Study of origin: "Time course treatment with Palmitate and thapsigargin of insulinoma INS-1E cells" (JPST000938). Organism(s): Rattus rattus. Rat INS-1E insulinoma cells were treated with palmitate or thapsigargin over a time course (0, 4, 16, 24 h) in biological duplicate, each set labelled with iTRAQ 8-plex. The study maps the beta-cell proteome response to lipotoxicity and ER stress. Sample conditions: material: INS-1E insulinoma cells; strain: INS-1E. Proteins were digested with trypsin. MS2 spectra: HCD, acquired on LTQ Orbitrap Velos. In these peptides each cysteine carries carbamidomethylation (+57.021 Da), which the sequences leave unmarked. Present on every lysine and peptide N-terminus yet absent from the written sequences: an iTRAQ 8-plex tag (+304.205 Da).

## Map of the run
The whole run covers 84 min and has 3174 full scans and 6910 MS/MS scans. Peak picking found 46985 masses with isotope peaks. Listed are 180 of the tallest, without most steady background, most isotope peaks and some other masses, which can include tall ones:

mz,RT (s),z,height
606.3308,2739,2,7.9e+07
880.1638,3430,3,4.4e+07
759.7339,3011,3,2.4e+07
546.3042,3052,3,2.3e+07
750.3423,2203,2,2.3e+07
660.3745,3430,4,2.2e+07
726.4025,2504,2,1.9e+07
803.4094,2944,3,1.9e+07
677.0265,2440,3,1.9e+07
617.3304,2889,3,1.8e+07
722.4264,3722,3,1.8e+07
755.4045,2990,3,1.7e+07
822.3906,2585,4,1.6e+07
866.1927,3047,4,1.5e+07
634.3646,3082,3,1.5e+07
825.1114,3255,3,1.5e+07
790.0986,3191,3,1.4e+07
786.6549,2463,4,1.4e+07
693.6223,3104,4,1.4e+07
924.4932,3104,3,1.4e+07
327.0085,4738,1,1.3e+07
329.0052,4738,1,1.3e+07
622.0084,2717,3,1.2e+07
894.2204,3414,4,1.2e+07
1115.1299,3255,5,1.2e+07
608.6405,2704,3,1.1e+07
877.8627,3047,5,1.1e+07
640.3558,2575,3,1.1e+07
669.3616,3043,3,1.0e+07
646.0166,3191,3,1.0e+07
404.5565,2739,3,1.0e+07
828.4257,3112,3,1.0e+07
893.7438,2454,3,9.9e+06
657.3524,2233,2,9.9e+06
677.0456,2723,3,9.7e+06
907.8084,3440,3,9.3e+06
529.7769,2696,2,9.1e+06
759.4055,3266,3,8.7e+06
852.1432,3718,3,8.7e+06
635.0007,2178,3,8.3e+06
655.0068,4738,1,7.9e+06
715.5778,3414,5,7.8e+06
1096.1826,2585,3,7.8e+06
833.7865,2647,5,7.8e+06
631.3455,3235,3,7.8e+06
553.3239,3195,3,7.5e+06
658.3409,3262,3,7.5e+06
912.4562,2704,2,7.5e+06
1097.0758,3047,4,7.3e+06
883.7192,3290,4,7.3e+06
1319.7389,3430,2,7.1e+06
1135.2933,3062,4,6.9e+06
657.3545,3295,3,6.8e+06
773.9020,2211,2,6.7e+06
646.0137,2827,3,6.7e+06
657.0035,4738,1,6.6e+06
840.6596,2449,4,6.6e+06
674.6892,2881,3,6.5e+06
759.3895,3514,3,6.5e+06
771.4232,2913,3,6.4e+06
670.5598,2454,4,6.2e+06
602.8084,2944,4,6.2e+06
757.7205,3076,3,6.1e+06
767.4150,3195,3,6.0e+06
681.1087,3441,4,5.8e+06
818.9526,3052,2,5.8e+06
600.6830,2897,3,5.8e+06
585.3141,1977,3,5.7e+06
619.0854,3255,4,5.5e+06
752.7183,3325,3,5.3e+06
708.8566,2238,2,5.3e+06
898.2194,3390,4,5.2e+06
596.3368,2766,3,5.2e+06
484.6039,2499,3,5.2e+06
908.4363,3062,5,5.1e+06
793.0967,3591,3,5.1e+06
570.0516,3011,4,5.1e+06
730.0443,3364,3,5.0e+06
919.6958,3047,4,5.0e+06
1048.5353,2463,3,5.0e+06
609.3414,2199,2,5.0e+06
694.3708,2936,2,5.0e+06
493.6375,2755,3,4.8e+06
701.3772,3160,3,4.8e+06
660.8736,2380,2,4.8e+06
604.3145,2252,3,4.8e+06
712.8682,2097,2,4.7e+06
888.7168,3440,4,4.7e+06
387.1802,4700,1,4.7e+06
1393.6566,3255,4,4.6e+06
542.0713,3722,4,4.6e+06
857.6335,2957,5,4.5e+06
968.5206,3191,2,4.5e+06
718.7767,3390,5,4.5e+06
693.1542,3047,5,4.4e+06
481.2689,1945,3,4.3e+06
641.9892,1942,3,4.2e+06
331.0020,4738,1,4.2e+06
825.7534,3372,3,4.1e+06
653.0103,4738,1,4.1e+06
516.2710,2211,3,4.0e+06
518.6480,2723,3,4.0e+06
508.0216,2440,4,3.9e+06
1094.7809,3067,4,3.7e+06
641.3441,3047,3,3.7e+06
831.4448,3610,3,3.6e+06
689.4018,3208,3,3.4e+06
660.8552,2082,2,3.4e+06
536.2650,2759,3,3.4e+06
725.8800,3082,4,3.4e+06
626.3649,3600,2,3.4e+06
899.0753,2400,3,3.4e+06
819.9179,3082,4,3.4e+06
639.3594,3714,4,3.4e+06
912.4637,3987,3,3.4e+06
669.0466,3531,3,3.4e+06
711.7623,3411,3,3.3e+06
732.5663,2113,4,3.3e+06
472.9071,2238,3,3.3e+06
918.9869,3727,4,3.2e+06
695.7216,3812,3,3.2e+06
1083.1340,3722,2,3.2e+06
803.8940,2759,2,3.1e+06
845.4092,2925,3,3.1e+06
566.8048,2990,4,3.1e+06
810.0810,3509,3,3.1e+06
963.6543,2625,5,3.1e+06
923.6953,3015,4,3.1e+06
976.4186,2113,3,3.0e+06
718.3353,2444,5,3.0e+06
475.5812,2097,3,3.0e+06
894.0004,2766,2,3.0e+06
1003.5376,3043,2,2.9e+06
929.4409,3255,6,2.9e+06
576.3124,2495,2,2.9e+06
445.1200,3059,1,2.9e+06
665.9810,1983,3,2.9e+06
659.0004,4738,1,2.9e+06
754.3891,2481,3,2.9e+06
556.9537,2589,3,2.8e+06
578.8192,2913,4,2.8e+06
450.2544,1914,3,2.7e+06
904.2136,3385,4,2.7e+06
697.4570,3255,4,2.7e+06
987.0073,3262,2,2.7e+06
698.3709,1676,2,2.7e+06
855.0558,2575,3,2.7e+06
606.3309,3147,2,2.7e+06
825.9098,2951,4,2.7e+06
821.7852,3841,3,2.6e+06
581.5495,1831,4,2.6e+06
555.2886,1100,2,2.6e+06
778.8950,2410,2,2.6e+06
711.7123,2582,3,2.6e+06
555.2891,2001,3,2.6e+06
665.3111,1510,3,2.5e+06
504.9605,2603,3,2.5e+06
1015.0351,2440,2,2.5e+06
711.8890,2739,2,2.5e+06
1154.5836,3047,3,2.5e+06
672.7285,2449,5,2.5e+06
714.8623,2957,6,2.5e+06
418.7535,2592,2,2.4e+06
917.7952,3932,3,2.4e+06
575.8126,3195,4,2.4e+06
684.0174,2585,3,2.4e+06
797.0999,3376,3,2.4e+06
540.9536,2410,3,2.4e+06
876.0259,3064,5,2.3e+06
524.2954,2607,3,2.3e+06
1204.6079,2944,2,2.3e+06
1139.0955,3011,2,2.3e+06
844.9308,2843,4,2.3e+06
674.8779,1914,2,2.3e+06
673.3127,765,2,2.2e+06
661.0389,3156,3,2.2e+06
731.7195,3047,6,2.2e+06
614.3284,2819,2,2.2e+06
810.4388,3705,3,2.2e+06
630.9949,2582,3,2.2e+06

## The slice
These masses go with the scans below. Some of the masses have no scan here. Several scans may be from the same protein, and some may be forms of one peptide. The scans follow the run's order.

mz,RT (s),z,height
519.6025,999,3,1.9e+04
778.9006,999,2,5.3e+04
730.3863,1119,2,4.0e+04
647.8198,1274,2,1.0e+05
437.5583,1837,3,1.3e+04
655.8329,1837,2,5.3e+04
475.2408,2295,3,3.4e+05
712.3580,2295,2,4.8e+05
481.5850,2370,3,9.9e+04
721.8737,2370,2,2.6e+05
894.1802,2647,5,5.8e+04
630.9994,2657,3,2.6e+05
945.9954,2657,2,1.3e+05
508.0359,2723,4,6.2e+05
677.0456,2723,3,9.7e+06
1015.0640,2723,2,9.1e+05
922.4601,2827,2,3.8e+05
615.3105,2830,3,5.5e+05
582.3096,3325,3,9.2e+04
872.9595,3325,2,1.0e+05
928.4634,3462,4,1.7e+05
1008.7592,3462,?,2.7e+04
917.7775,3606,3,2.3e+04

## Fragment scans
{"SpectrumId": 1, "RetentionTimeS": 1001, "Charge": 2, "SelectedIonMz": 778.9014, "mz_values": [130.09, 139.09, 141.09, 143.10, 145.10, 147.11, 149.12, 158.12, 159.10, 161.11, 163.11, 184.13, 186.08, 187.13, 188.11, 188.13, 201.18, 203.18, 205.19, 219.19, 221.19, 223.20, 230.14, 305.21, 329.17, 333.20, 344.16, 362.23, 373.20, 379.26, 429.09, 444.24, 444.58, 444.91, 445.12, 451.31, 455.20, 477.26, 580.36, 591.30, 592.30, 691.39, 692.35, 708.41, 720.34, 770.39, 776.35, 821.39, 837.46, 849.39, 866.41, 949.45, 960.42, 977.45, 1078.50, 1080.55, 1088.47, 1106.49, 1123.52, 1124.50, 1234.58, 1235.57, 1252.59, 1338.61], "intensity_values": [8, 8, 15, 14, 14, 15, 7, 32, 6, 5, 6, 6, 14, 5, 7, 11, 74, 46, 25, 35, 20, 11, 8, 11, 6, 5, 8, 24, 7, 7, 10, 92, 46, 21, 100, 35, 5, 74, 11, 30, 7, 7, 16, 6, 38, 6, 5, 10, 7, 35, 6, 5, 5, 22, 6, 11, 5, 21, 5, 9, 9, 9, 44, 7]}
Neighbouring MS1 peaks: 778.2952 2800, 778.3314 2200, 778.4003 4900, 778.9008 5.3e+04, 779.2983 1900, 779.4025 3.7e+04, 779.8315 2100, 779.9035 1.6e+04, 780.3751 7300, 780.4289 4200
Leading candidate: GDNEEQEK
Reliability: 0.99
Protein: Nuclear cap-binding protein subunit 2 (Ncbp2, B1WC40, Rattus norvegicus)
Peak assignments:
305.21	tag ion
362.23	b1
451.31	y1
477.26	b2
580.36	y2
591.30	b3
592.30	b3 isotope
691.39	y3-NH3
692.35	a4
708.41	y3
720.34	b4
770.39	precursor-NH3++
821.39	a5
837.46	y4
849.39	b5
949.45	a6
960.42	b6-NH3
977.45	b6
1078.50	a7
1080.55	y6
1088.47	b7-H2O
1106.49	b7

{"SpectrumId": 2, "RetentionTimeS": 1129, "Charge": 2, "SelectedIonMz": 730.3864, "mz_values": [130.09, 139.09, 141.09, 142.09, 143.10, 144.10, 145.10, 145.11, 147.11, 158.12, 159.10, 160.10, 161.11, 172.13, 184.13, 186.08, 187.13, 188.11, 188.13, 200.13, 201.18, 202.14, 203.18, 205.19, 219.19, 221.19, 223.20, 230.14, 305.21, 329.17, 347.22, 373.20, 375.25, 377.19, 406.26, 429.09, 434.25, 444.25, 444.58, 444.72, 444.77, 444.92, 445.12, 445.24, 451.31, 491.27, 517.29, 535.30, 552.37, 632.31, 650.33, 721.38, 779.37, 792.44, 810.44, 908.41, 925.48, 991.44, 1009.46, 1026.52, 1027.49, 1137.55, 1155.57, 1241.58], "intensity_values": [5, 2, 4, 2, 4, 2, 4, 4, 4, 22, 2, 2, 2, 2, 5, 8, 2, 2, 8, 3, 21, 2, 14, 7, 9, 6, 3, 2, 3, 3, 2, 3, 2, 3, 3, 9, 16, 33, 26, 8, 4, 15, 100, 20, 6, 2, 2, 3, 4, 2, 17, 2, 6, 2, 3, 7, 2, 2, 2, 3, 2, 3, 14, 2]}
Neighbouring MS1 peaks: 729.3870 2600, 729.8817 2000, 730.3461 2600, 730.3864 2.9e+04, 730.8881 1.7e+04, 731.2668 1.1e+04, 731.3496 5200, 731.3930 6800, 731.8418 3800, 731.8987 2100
Leading candidate: ETDEETK
Reliability: 0.99
Protein: Polymerase (RNA) III (DNA directed) polypeptide D (Polr3d, F7EKD9, Rattus norvegicus)
Peak assignments:
305.21	tag ion
406.26	a1
434.25	b1
451.31	y1
517.29	b2-H2O
535.30	b2
552.37	y2
632.31	b3-H2O
650.33	b3
721.38	precursor-H2O++
779.37	b4
792.44	y4-H2O
810.44	y4
908.41	b5
925.48	y5
991.44	b6-H2O
1009.46	b6
1026.52	y6

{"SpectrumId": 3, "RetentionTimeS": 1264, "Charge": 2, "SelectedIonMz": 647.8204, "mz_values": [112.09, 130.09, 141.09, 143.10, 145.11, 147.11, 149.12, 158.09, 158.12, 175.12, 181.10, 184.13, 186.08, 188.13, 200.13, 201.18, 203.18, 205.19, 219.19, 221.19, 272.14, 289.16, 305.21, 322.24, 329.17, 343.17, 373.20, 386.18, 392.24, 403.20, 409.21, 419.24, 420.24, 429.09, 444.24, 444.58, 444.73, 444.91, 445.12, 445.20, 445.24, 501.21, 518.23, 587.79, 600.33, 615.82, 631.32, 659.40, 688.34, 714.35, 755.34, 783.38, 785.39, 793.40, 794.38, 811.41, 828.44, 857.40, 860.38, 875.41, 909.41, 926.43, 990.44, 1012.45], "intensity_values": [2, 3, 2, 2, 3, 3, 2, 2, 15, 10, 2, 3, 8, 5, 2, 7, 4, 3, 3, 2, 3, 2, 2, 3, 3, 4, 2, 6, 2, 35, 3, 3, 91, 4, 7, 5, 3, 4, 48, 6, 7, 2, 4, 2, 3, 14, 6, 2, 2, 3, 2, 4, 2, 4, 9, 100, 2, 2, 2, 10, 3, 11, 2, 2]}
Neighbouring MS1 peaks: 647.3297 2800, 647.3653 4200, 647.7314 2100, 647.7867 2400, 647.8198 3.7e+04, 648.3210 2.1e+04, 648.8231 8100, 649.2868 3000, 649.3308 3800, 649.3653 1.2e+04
Leading candidate: DPM[+15.9949]IDNNR
Reliability: 0.99
Protein: Protein arginine N-methyltransferase 5 (Prmt5, A6KGU5, Rattus norvegicus)
Peak assignments:
112.09	imm(R-NH3)
158.09	y1-NH3
175.12	y1
272.14	y2-NH3
289.16	y2
305.21	tag ion
386.18	y3-NH3
392.24	a1
403.20	y3
420.24	b1
501.21	y4-NH3
518.23	y4
600.33	b3-CH4SO
615.82	precursor-CH4SO++
631.32	y5
714.35	y6-CH4SO
811.41	y7-CH4SO
828.44	b5-CH4SO
857.40	y7-H2O
875.41	y7

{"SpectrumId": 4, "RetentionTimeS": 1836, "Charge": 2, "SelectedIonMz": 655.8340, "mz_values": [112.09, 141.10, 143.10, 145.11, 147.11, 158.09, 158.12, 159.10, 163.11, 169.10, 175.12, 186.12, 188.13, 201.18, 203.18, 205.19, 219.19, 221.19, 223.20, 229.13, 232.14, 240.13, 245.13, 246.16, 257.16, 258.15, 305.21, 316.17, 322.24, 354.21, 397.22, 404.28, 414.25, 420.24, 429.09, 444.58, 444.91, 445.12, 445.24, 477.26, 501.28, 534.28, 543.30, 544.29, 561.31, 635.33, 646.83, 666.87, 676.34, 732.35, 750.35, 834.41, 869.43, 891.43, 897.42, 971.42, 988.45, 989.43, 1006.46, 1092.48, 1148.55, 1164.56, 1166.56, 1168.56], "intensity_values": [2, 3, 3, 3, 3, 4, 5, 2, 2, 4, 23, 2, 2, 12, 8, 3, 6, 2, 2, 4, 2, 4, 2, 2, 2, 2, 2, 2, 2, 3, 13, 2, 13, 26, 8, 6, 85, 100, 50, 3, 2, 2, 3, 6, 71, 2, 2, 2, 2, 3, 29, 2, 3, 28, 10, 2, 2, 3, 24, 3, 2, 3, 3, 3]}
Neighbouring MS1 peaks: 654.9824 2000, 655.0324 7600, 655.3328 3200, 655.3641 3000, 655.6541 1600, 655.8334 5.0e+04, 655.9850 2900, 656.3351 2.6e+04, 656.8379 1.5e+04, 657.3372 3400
Leading candidate: DGGTDFPAAR
Reliability: 0.99
Protein: Leucine-rich repeats and immunoglobulin-like domains 1 (Lrig1, M0RB60, Rattus norvegicus)
Peak assignments:
112.09	imm(R-NH3)
158.09	y1-NH3
175.12	y1
229.13	y2-NH3
240.13	int. PAA
246.16	y2
305.21	tag ion
316.17	int. FPA
397.22	y4-NH3
414.25	y4
420.24	b1
477.26	b2
534.28	b3
544.29	y5-NH3
561.31	y5
635.33	b4
646.83	precursor-H2O++
676.34	y6
732.35	b5-H2O
750.35	b5
834.41	y8
869.43	a6
891.43	y9
897.42	b6

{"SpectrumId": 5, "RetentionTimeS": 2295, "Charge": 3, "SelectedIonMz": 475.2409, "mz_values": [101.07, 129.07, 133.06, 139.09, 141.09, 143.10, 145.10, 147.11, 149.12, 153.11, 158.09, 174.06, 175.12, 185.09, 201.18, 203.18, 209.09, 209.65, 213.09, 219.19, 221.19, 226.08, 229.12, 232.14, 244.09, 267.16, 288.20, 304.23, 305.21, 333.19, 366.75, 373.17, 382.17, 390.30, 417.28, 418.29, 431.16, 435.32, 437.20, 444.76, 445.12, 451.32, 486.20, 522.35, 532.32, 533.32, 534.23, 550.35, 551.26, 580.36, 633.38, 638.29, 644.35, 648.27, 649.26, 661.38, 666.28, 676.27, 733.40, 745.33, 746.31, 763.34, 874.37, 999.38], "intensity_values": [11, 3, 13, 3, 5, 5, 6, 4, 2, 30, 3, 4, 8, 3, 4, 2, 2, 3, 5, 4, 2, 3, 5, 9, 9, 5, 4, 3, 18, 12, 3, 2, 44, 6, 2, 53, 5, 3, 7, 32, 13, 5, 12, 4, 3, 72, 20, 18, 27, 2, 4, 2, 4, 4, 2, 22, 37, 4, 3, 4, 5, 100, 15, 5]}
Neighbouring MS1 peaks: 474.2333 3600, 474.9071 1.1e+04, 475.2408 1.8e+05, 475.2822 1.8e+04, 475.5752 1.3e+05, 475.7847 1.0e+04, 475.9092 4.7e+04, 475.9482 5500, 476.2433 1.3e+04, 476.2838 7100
Leading candidate: LDQPDW[+31.9898]TGR
Reliability: 0.90
Protein: Adaptin ear-binding coat-associated protein 1 (Necap1, P69682, Rattus norvegicus)
Peak assignments:
101.07	imm(Q)
158.09	y1-NH3
175.12	y1
185.09	int. PD-CO
213.09	int. PD
232.14	y2
244.09	int. DQ
305.21	tag ion
333.19	y3
373.17	y6-H2O++
382.17	y6++
390.30	a1
418.29	b1
431.16	int. PDW[+31.9898]
437.20	y7-H2O++
533.32	b2
534.23	y4-NH3
551.26	y4
633.38	a3
644.35	b3-NH3
648.27	y5-H2O
649.26	y5-NH3
661.38	b3
666.28	y5
745.33	y6-H2O
746.31	y6-NH3
763.34	y6
874.37	y7-NH3

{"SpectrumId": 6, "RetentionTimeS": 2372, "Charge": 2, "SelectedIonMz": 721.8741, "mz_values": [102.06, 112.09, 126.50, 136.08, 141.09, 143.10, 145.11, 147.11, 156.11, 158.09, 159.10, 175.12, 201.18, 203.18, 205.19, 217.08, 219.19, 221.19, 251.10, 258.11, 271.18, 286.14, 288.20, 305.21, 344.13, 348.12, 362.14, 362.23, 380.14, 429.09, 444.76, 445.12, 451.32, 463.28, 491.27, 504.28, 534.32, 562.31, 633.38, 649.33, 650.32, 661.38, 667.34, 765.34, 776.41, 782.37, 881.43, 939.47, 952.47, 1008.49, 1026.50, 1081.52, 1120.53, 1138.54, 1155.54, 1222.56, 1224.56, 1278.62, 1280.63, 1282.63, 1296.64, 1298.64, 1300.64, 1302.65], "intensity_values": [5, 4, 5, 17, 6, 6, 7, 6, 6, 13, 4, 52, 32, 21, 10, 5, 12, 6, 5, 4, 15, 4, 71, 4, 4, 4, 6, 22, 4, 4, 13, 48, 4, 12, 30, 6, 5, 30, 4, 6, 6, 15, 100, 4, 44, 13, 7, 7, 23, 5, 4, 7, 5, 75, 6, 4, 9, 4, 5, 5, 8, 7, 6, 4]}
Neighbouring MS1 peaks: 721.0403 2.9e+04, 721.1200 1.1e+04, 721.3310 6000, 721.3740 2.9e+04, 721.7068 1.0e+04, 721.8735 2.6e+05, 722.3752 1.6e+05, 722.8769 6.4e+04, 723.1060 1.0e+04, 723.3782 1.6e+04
Leading candidate: GEAVDYSELR
Reliability: 0.99
Protein: Histone acetyltransferase KAT6A (Kat6a, Q5TKR9, Rattus norvegicus)
Peak assignments:
102.06	imm(E)
112.09	imm(R-NH3)
136.08	imm(Y)
158.09	y1-NH3
175.12	y1
217.08	int. SE
251.10	int. YS
271.18	y2-NH3
286.14	int. AVD
288.20	y2
305.21	tag ion
362.14	int. YSE-H2O
362.23	b1
380.14	int. YSE
463.28	a2
491.27	b2
504.28	y4
534.32	a3
562.31	b3
633.38	a4
649.33	y5-H2O
650.32	y5-NH3
661.38	b4
667.34	y5
765.34	y6-NH3
776.41	b5
782.37	y6
881.43	y7
939.47	b6
952.47	y8
1008.49	b7-H2O
1026.50	b7
1081.52	y9
1155.54	b8

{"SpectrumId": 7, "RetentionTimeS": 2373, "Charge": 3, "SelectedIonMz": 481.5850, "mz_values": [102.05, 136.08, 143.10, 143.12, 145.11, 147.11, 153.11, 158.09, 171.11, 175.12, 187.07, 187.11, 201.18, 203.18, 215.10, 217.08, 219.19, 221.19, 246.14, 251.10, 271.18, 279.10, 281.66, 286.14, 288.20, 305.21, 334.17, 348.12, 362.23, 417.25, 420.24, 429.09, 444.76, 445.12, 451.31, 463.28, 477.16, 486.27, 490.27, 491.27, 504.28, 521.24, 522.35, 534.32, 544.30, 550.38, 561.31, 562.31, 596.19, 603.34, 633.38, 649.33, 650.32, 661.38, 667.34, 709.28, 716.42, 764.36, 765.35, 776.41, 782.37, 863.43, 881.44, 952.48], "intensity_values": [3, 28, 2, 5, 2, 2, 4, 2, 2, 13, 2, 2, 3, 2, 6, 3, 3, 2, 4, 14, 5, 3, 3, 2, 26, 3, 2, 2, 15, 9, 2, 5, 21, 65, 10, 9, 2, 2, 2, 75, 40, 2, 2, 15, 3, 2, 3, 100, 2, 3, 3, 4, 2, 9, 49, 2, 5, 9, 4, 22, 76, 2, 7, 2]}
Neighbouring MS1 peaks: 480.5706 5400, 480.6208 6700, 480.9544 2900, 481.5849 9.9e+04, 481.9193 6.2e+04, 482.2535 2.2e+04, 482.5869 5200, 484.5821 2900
Same neutral mass as scan 6, at another charge and at about the same time. The peaks in common include scan 6's b5, y1, y2, y4, y5, y6, y7 and y8.
Leading candidate: GEAVDYSELR
Reliability: 0.99
Protein: Histone acetyltransferase KAT6A (Kat6a, Q5TKR9, Rattus norvegicus)
Peak assignments:
102.05	imm(E)
136.08	imm(Y)
143.12	int. AV-CO
158.09	y1-NH3
171.11	int. AV
175.12	y1
187.11	int. VD-CO
215.10	int. VD
217.08	int. SE
251.10	int. YS
271.18	y2-NH3
279.10	int. DY
286.14	int. AVD
288.20	y2
305.21	tag ion
334.17	y5++
362.23	b1
417.25	y3
463.28	a2
486.27	y4-H2O
491.27	b2
504.28	y4
534.32	a3
544.30	b3-H2O
562.31	b3
633.38	a4
649.33	y5-H2O
650.32	y5-NH3
661.38	b4
667.34	y5
764.36	y6-H2O
765.35	y6-H2O isotope
776.41	b5
782.37	y6
863.43	y7-H2O
881.44	y7
952.48	y8

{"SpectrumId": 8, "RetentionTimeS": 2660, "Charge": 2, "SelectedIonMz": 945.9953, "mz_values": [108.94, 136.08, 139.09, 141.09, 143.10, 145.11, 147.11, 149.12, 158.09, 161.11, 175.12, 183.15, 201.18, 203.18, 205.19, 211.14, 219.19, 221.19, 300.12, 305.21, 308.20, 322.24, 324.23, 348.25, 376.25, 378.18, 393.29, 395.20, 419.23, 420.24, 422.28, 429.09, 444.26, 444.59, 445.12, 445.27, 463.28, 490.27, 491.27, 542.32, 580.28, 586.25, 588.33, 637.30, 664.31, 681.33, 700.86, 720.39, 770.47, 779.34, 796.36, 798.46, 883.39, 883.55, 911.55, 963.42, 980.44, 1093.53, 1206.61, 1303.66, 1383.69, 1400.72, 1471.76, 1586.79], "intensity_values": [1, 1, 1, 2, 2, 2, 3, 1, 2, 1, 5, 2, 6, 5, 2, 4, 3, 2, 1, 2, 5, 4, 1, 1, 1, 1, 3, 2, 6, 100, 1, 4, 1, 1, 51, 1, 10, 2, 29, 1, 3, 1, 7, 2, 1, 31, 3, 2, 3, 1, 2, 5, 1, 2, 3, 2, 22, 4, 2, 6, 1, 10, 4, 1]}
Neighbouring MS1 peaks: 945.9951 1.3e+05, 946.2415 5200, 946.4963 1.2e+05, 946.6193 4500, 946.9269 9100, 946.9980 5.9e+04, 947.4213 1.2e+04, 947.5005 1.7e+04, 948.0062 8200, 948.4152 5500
Leading candidate: DAPPLLPSDTGQGYR
Reliability: 0.99
Protein: DNA methyltransferase 1-associated protein 1 (Dmap1, F7FQE3, Rattus norvegicus)
Peak assignments:
136.08	imm(Y)
158.09	y1-NH3
175.12	y1
183.15	int. PL-CO
211.14	int. PL
300.12	int. PSD
305.21	tag ion
308.20	int. PPL
324.23	int. PLL
378.18	y3-NH3
395.20	y3
420.24	b1
463.28	a2
491.27	b2
580.28	y5
586.25	int. PSDTGQ
588.33	b3
664.31	y6-NH3
681.33	y6
700.86	y13++
770.47	a5
779.34	y7-NH3
796.36	y7
798.46	b5
883.39	y8
883.55	a6
911.55	b6
963.42	y9-NH3
980.44	y9
1093.53	y10
1206.61	y11
1303.66	y12
1383.69	y13-NH3
1400.72	y13
1471.76	y14

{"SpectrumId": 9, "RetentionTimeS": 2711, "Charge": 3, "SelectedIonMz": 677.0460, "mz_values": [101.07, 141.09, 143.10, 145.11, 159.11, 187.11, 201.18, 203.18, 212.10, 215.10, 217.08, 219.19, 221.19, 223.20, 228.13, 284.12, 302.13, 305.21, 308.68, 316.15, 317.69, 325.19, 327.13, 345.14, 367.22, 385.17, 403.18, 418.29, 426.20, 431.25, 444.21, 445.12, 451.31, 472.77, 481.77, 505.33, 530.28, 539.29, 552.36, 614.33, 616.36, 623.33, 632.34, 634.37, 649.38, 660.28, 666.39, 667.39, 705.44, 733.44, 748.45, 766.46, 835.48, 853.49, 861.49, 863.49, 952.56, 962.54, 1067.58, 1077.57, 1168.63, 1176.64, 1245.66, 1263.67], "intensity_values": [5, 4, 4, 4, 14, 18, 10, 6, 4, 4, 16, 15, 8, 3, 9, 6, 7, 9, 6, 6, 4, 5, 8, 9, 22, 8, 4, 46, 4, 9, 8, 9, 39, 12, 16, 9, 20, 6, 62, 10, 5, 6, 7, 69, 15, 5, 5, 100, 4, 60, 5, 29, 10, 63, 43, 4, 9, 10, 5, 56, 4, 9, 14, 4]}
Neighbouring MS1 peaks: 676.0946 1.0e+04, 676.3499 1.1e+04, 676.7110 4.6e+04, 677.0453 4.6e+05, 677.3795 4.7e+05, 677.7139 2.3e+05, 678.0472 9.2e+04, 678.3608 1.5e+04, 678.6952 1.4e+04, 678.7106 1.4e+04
Leading candidate: ISEVQTDVSVDTK
Reliability: 0.99
Protein: Twinfilin-1 (Twf1, Q5RJR2, Rattus norvegicus)
Peak assignments:
101.07	imm(Q)
159.11	int. VS-CO
187.11	int. VS
215.10	int. DV
217.08	int. SE
228.13	int. VQ
284.12	int. DVS-H2O
302.13	int. DVS
305.21	tag ion
316.15	int. SEV
325.19	y3-H2O++
327.13	int. QTD-H2O
345.14	int. QTD
403.18	int. TDVS
418.29	b1
444.21	int. SEVQ
451.31	y1
505.33	b2
552.36	y2
616.36	b3-H2O
634.37	b3
649.38	y3-H2O
667.39	y3
705.44	a4
733.44	b4
748.45	y4-H2O
766.46	y4
835.48	y5-H2O
853.49	y5
861.49	b5
952.56	y6
962.54	b6
1067.58	y7
1077.57	b7
1168.63	y8
1176.64	b8
1245.66	b9-H2O
1263.67	b9

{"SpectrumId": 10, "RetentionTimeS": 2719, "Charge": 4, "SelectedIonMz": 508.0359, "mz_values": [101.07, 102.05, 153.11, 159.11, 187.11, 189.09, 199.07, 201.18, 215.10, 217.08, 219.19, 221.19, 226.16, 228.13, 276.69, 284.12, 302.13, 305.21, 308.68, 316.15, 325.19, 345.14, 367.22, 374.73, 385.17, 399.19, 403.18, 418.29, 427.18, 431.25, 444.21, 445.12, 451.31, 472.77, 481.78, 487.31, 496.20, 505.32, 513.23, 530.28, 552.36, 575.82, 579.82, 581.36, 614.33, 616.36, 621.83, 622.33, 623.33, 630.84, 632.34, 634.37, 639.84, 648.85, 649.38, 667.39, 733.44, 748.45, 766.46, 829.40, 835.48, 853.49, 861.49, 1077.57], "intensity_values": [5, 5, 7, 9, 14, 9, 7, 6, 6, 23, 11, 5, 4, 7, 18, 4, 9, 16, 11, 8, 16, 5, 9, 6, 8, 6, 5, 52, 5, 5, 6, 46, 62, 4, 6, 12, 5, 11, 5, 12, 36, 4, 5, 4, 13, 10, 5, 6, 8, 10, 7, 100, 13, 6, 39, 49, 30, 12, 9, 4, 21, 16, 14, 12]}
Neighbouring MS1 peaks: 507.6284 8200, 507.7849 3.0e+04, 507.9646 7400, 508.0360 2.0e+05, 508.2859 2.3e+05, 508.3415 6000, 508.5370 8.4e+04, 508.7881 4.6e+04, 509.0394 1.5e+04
Same neutral mass as scan 9, at another charge and at about the same time. Shared peaks include that scan's b4, b5, b7, y1, y2, y3, y4 and y5.
Leading candidate: ISEVQTDVSVDTK
Reliability: 0.99
Protein: Twinfilin-1 (Twf1, Q5RJR2, Rattus norvegicus)
Peak assignments:
101.07	imm(Q)
102.05	imm(E)
159.11	int. VS-CO
187.11	int. VS
189.09	int. SE-CO
199.07	int. SE-H2O
215.10	int. DV
217.08	int. SE
226.16	y1++
228.13	int. VQ
276.69	y2++
284.12	int. DVS-H2O
302.13	int. DVS
305.21	tag ion
316.15	int. SEV
325.19	y3-H2O++
345.14	int. QTD
374.73	y4-H2O++
403.18	int. TDVS
418.29	b1
444.21	int. SEVQ
451.31	y1
487.31	b2-H2O
505.32	b2
552.36	y2
575.82	y8-H2O++
616.36	b3-H2O
634.37	b3
639.84	y9-H2O++
648.85	y9++
649.38	y3-H2O
667.39	y3
733.44	b4
748.45	y4-H2O
766.46	y4
835.48	y5-H2O
853.49	y5
861.49	b5
1077.57	b7

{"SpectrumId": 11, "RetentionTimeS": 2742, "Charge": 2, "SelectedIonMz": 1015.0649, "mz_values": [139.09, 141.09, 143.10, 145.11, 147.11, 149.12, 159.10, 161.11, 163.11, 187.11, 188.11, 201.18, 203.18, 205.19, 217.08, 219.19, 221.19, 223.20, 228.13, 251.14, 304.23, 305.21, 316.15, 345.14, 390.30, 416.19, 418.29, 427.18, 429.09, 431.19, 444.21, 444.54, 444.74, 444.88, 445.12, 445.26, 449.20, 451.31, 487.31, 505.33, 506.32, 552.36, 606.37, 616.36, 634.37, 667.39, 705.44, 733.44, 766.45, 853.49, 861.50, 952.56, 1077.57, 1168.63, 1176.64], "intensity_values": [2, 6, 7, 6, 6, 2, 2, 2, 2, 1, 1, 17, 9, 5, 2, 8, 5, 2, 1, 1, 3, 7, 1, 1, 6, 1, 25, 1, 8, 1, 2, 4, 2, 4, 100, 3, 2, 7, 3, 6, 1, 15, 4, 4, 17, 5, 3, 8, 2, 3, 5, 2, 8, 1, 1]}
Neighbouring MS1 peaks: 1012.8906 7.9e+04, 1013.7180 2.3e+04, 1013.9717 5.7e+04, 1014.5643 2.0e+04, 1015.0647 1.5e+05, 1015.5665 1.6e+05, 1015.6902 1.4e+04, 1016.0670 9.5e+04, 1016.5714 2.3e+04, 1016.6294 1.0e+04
Same neutral mass as scan 10, at another charge and at about the same time. The peaks in common include scan 10's b4, b5, b7, y1, y2, y3, y4 and y5.
Leading candidate: ISEVQTDVSVDTK
Reliability: 0.99
Protein: Twinfilin-1 (Twf1, Q5RJR2, Rattus norvegicus)
Peak assignments:
305.21	tag ion
316.15	int. SEV
345.14	int. QTD
390.30	a1
418.29	b1
444.21	int. SEVQ
451.31	y1
487.31	b2-H2O
505.33	b2
506.32	b2 isotope
552.36	y2
606.37	a3
616.36	b3-H2O
634.37	b3
667.39	y3
705.44	a4
733.44	b4
766.45	y4
853.49	y5
861.50	b5
952.56	y6
1077.57	b7
1168.63	y8
1176.64	b8

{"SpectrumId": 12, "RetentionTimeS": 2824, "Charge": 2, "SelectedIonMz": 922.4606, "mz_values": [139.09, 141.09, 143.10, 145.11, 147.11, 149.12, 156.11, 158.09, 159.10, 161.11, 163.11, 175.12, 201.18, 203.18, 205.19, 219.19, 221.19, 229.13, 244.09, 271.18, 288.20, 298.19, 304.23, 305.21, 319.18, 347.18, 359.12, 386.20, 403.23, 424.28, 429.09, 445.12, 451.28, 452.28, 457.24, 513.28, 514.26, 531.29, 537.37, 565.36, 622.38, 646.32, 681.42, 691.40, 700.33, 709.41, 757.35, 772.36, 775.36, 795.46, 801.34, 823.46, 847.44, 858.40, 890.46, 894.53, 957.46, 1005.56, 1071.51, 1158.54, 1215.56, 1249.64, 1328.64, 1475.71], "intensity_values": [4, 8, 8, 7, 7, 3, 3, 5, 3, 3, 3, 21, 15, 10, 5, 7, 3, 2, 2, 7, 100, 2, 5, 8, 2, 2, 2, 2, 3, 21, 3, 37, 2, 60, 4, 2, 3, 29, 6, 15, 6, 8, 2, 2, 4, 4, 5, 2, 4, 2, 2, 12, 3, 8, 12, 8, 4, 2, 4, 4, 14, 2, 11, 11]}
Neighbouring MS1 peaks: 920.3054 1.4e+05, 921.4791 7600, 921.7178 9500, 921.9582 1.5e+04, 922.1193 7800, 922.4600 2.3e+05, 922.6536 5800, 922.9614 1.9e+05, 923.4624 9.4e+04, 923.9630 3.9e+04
Leading candidate: FLGSNVM[+15.9949]EDQDLR
Reliability: 0.99
Protein: Ankyrin repeat and sterile alpha motif domain containing 1A (Anks1a, A0A8I6AJG9, Rattus norvegicus)
Peak assignments:
158.09	y1-NH3
175.12	y1
244.09	int. DQ
271.18	y2-NH3
288.20	y2
305.21	tag ion
359.12	int. DQD
386.20	y3-NH3
403.23	y3
424.28	a1
452.28	b1
513.28	y4-H2O
514.26	y4-NH3
531.29	y4
537.37	a2
565.36	b2
622.38	b3
646.32	y5
681.42	a4
691.40	b4-H2O
709.41	b4
757.35	y6-H2O
775.36	y6
795.46	a5
823.46	b5
858.40	y7-CH4SO
890.46	precursor-CH4SO++
957.46	y8-CH4SO
1005.56	b7-CH4SO
1071.51	y9-CH4SO
1158.54	y10-CH4SO
1215.56	y11-CH4SO
1249.64	b9-CH4SO
1328.64	y12-CH4SO

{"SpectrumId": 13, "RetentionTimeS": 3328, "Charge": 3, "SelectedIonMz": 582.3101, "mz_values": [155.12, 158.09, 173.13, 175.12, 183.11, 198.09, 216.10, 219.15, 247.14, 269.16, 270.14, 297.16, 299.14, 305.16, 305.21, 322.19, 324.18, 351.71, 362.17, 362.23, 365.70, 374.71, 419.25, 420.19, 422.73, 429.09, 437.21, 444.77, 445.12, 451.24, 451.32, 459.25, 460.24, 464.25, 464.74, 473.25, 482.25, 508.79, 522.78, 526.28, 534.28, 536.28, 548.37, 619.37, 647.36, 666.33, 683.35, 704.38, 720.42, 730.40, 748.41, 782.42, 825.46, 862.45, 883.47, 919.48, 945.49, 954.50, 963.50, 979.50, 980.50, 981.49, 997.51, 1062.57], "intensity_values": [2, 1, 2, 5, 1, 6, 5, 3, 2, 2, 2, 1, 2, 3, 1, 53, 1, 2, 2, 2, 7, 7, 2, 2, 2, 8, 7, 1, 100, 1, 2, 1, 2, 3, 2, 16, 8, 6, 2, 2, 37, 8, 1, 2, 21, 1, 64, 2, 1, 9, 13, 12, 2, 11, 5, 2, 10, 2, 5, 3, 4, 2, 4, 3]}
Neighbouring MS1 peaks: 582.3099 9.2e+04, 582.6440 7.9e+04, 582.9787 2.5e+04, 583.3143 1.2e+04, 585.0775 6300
Leading candidate: GGDLTNTVFVDFR
Reliability: 0.99
Protein: Sodium/calcium exchanger 1 (Slc8a1, Q01728, Rattus norvegicus)
Peak assignments:
158.09	y1-NH3
175.12	y1
198.09	int. TN-H2O
216.10	int. TN
219.15	int. VF-CO
247.14	int. VF
305.16	y2-NH3
305.21	tag ion
322.19	y2
362.17	int. FVD
362.23	b1
419.25	b2
420.19	y3-NH3
437.21	y3
534.28	b3
536.28	y4
619.37	a4
647.36	b4
666.33	y5-NH3
683.35	y5
720.42	a5
730.40	b5-H2O
748.41	b5
782.42	y6
862.45	b6
883.47	y7
945.49	b7-H2O
963.50	b7
979.50	y8-H2O
980.50	y8-NH3
981.49	y8-NH3 isotope
997.51	y8
1062.57	b8

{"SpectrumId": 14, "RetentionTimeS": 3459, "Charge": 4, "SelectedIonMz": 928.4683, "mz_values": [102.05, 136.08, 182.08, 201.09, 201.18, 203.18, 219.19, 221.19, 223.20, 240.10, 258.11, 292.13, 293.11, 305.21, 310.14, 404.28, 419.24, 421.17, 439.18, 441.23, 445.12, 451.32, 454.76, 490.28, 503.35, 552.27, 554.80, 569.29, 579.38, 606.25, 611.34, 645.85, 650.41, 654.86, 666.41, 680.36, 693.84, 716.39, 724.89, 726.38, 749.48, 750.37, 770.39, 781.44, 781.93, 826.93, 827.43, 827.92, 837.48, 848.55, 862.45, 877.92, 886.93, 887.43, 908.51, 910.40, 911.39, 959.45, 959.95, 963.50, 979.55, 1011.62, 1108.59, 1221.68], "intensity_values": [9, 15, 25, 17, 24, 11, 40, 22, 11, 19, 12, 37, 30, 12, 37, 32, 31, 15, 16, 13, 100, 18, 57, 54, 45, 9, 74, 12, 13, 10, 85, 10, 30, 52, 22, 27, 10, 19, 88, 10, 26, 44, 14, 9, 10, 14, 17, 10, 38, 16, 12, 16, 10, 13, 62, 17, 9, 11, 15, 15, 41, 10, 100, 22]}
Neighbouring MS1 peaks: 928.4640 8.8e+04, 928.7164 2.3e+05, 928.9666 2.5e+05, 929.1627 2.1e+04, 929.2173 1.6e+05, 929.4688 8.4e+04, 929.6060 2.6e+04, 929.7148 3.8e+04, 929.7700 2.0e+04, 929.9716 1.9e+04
Leading candidate: unidentified

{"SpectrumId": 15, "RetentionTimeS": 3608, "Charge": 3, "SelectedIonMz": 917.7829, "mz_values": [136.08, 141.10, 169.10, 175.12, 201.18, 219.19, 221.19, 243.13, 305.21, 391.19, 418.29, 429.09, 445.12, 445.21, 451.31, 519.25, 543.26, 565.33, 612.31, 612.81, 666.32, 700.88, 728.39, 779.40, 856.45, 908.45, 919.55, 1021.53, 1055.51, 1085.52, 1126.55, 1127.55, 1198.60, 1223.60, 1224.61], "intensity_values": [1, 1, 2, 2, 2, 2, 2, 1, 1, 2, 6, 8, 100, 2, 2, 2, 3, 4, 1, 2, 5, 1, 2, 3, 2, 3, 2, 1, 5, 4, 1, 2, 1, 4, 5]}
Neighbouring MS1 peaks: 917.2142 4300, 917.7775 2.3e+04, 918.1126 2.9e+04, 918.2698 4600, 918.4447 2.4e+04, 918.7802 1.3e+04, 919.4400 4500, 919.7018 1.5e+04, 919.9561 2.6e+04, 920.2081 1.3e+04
Leading candidate: LM[+15.9949]YQNDLESNPAFEIFQSER
Reliability: 0.90
Protein: Schlafen family member 13 (Slfn13, Q5U311, Rattus norvegicus)
Peak assignments:
136.08	imm(Y)
175.12	y1
305.21	tag ion
391.19	y3
418.29	b1
445.21	int. PAFE
519.25	y4
565.33	b2
612.31	y10++
612.81	y10++ isotope
666.32	y5
728.39	b3
779.40	y6
856.45	b4
908.45	y7
1021.53	b6-CH4SO
1055.51	y8
1085.52	b6
1126.55	y9
1127.55	y9 isotope
1198.60	b7
1223.60	y10
1224.61	y10 isotope

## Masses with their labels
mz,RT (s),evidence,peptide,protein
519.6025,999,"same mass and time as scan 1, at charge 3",GDNEEQEK,Ncbp2
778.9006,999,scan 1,GDNEEQEK,Ncbp2
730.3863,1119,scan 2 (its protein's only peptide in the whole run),ETDEETK,Polr3d (rests on one peptide)
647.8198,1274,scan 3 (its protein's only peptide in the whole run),DPM[+15.9949]IDNNR,Prmt5 (rests on one peptide)
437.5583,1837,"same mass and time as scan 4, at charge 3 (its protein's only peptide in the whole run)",DGGTDFPAAR,Lrig1 (rests on one peptide)
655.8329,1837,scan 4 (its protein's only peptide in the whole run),DGGTDFPAAR,Lrig1 (rests on one peptide)
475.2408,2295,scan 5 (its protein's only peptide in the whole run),LDQPDW[+31.9898]TGR,Necap1 (rests on one peptide)
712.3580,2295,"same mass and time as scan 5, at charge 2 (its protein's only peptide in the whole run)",LDQPDW[+31.9898]TGR,Necap1 (rests on one peptide)
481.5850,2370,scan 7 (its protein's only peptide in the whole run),GEAVDYSELR,Kat6a (rests on one peptide)
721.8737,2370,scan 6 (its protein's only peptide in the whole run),GEAVDYSELR,Kat6a (rests on one peptide)
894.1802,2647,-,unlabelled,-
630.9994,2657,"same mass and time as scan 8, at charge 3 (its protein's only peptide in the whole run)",DAPPLLPSDTGQGYR,Dmap1 (rests on one peptide)
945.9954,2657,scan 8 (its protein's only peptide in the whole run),DAPPLLPSDTGQGYR,Dmap1 (rests on one peptide)
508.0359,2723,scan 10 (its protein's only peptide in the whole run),ISEVQTDVSVDTK,Twf1 (rests on one peptide)
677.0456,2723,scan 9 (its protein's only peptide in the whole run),ISEVQTDVSVDTK,Twf1 (rests on one peptide)
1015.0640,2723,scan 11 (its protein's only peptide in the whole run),ISEVQTDVSVDTK,Twf1 (rests on one peptide)
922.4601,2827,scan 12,FLGSNVM[+15.9949]EDQDLR,Anks1a
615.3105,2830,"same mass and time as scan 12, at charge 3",FLGSNVM[+15.9949]EDQDLR,Anks1a
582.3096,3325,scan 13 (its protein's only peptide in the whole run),GGDLTNTVFVDFR,Slc8a1 (rests on one peptide)
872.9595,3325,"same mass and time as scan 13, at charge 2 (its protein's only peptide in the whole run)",GGDLTNTVFVDFR,Slc8a1 (rests on one peptide)
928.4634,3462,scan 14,unlabelled,-
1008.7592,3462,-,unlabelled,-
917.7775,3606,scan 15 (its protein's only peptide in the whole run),LM[+15.9949]YQNDLESNPAFEIFQSER,Slfn13 (rests on one peptide)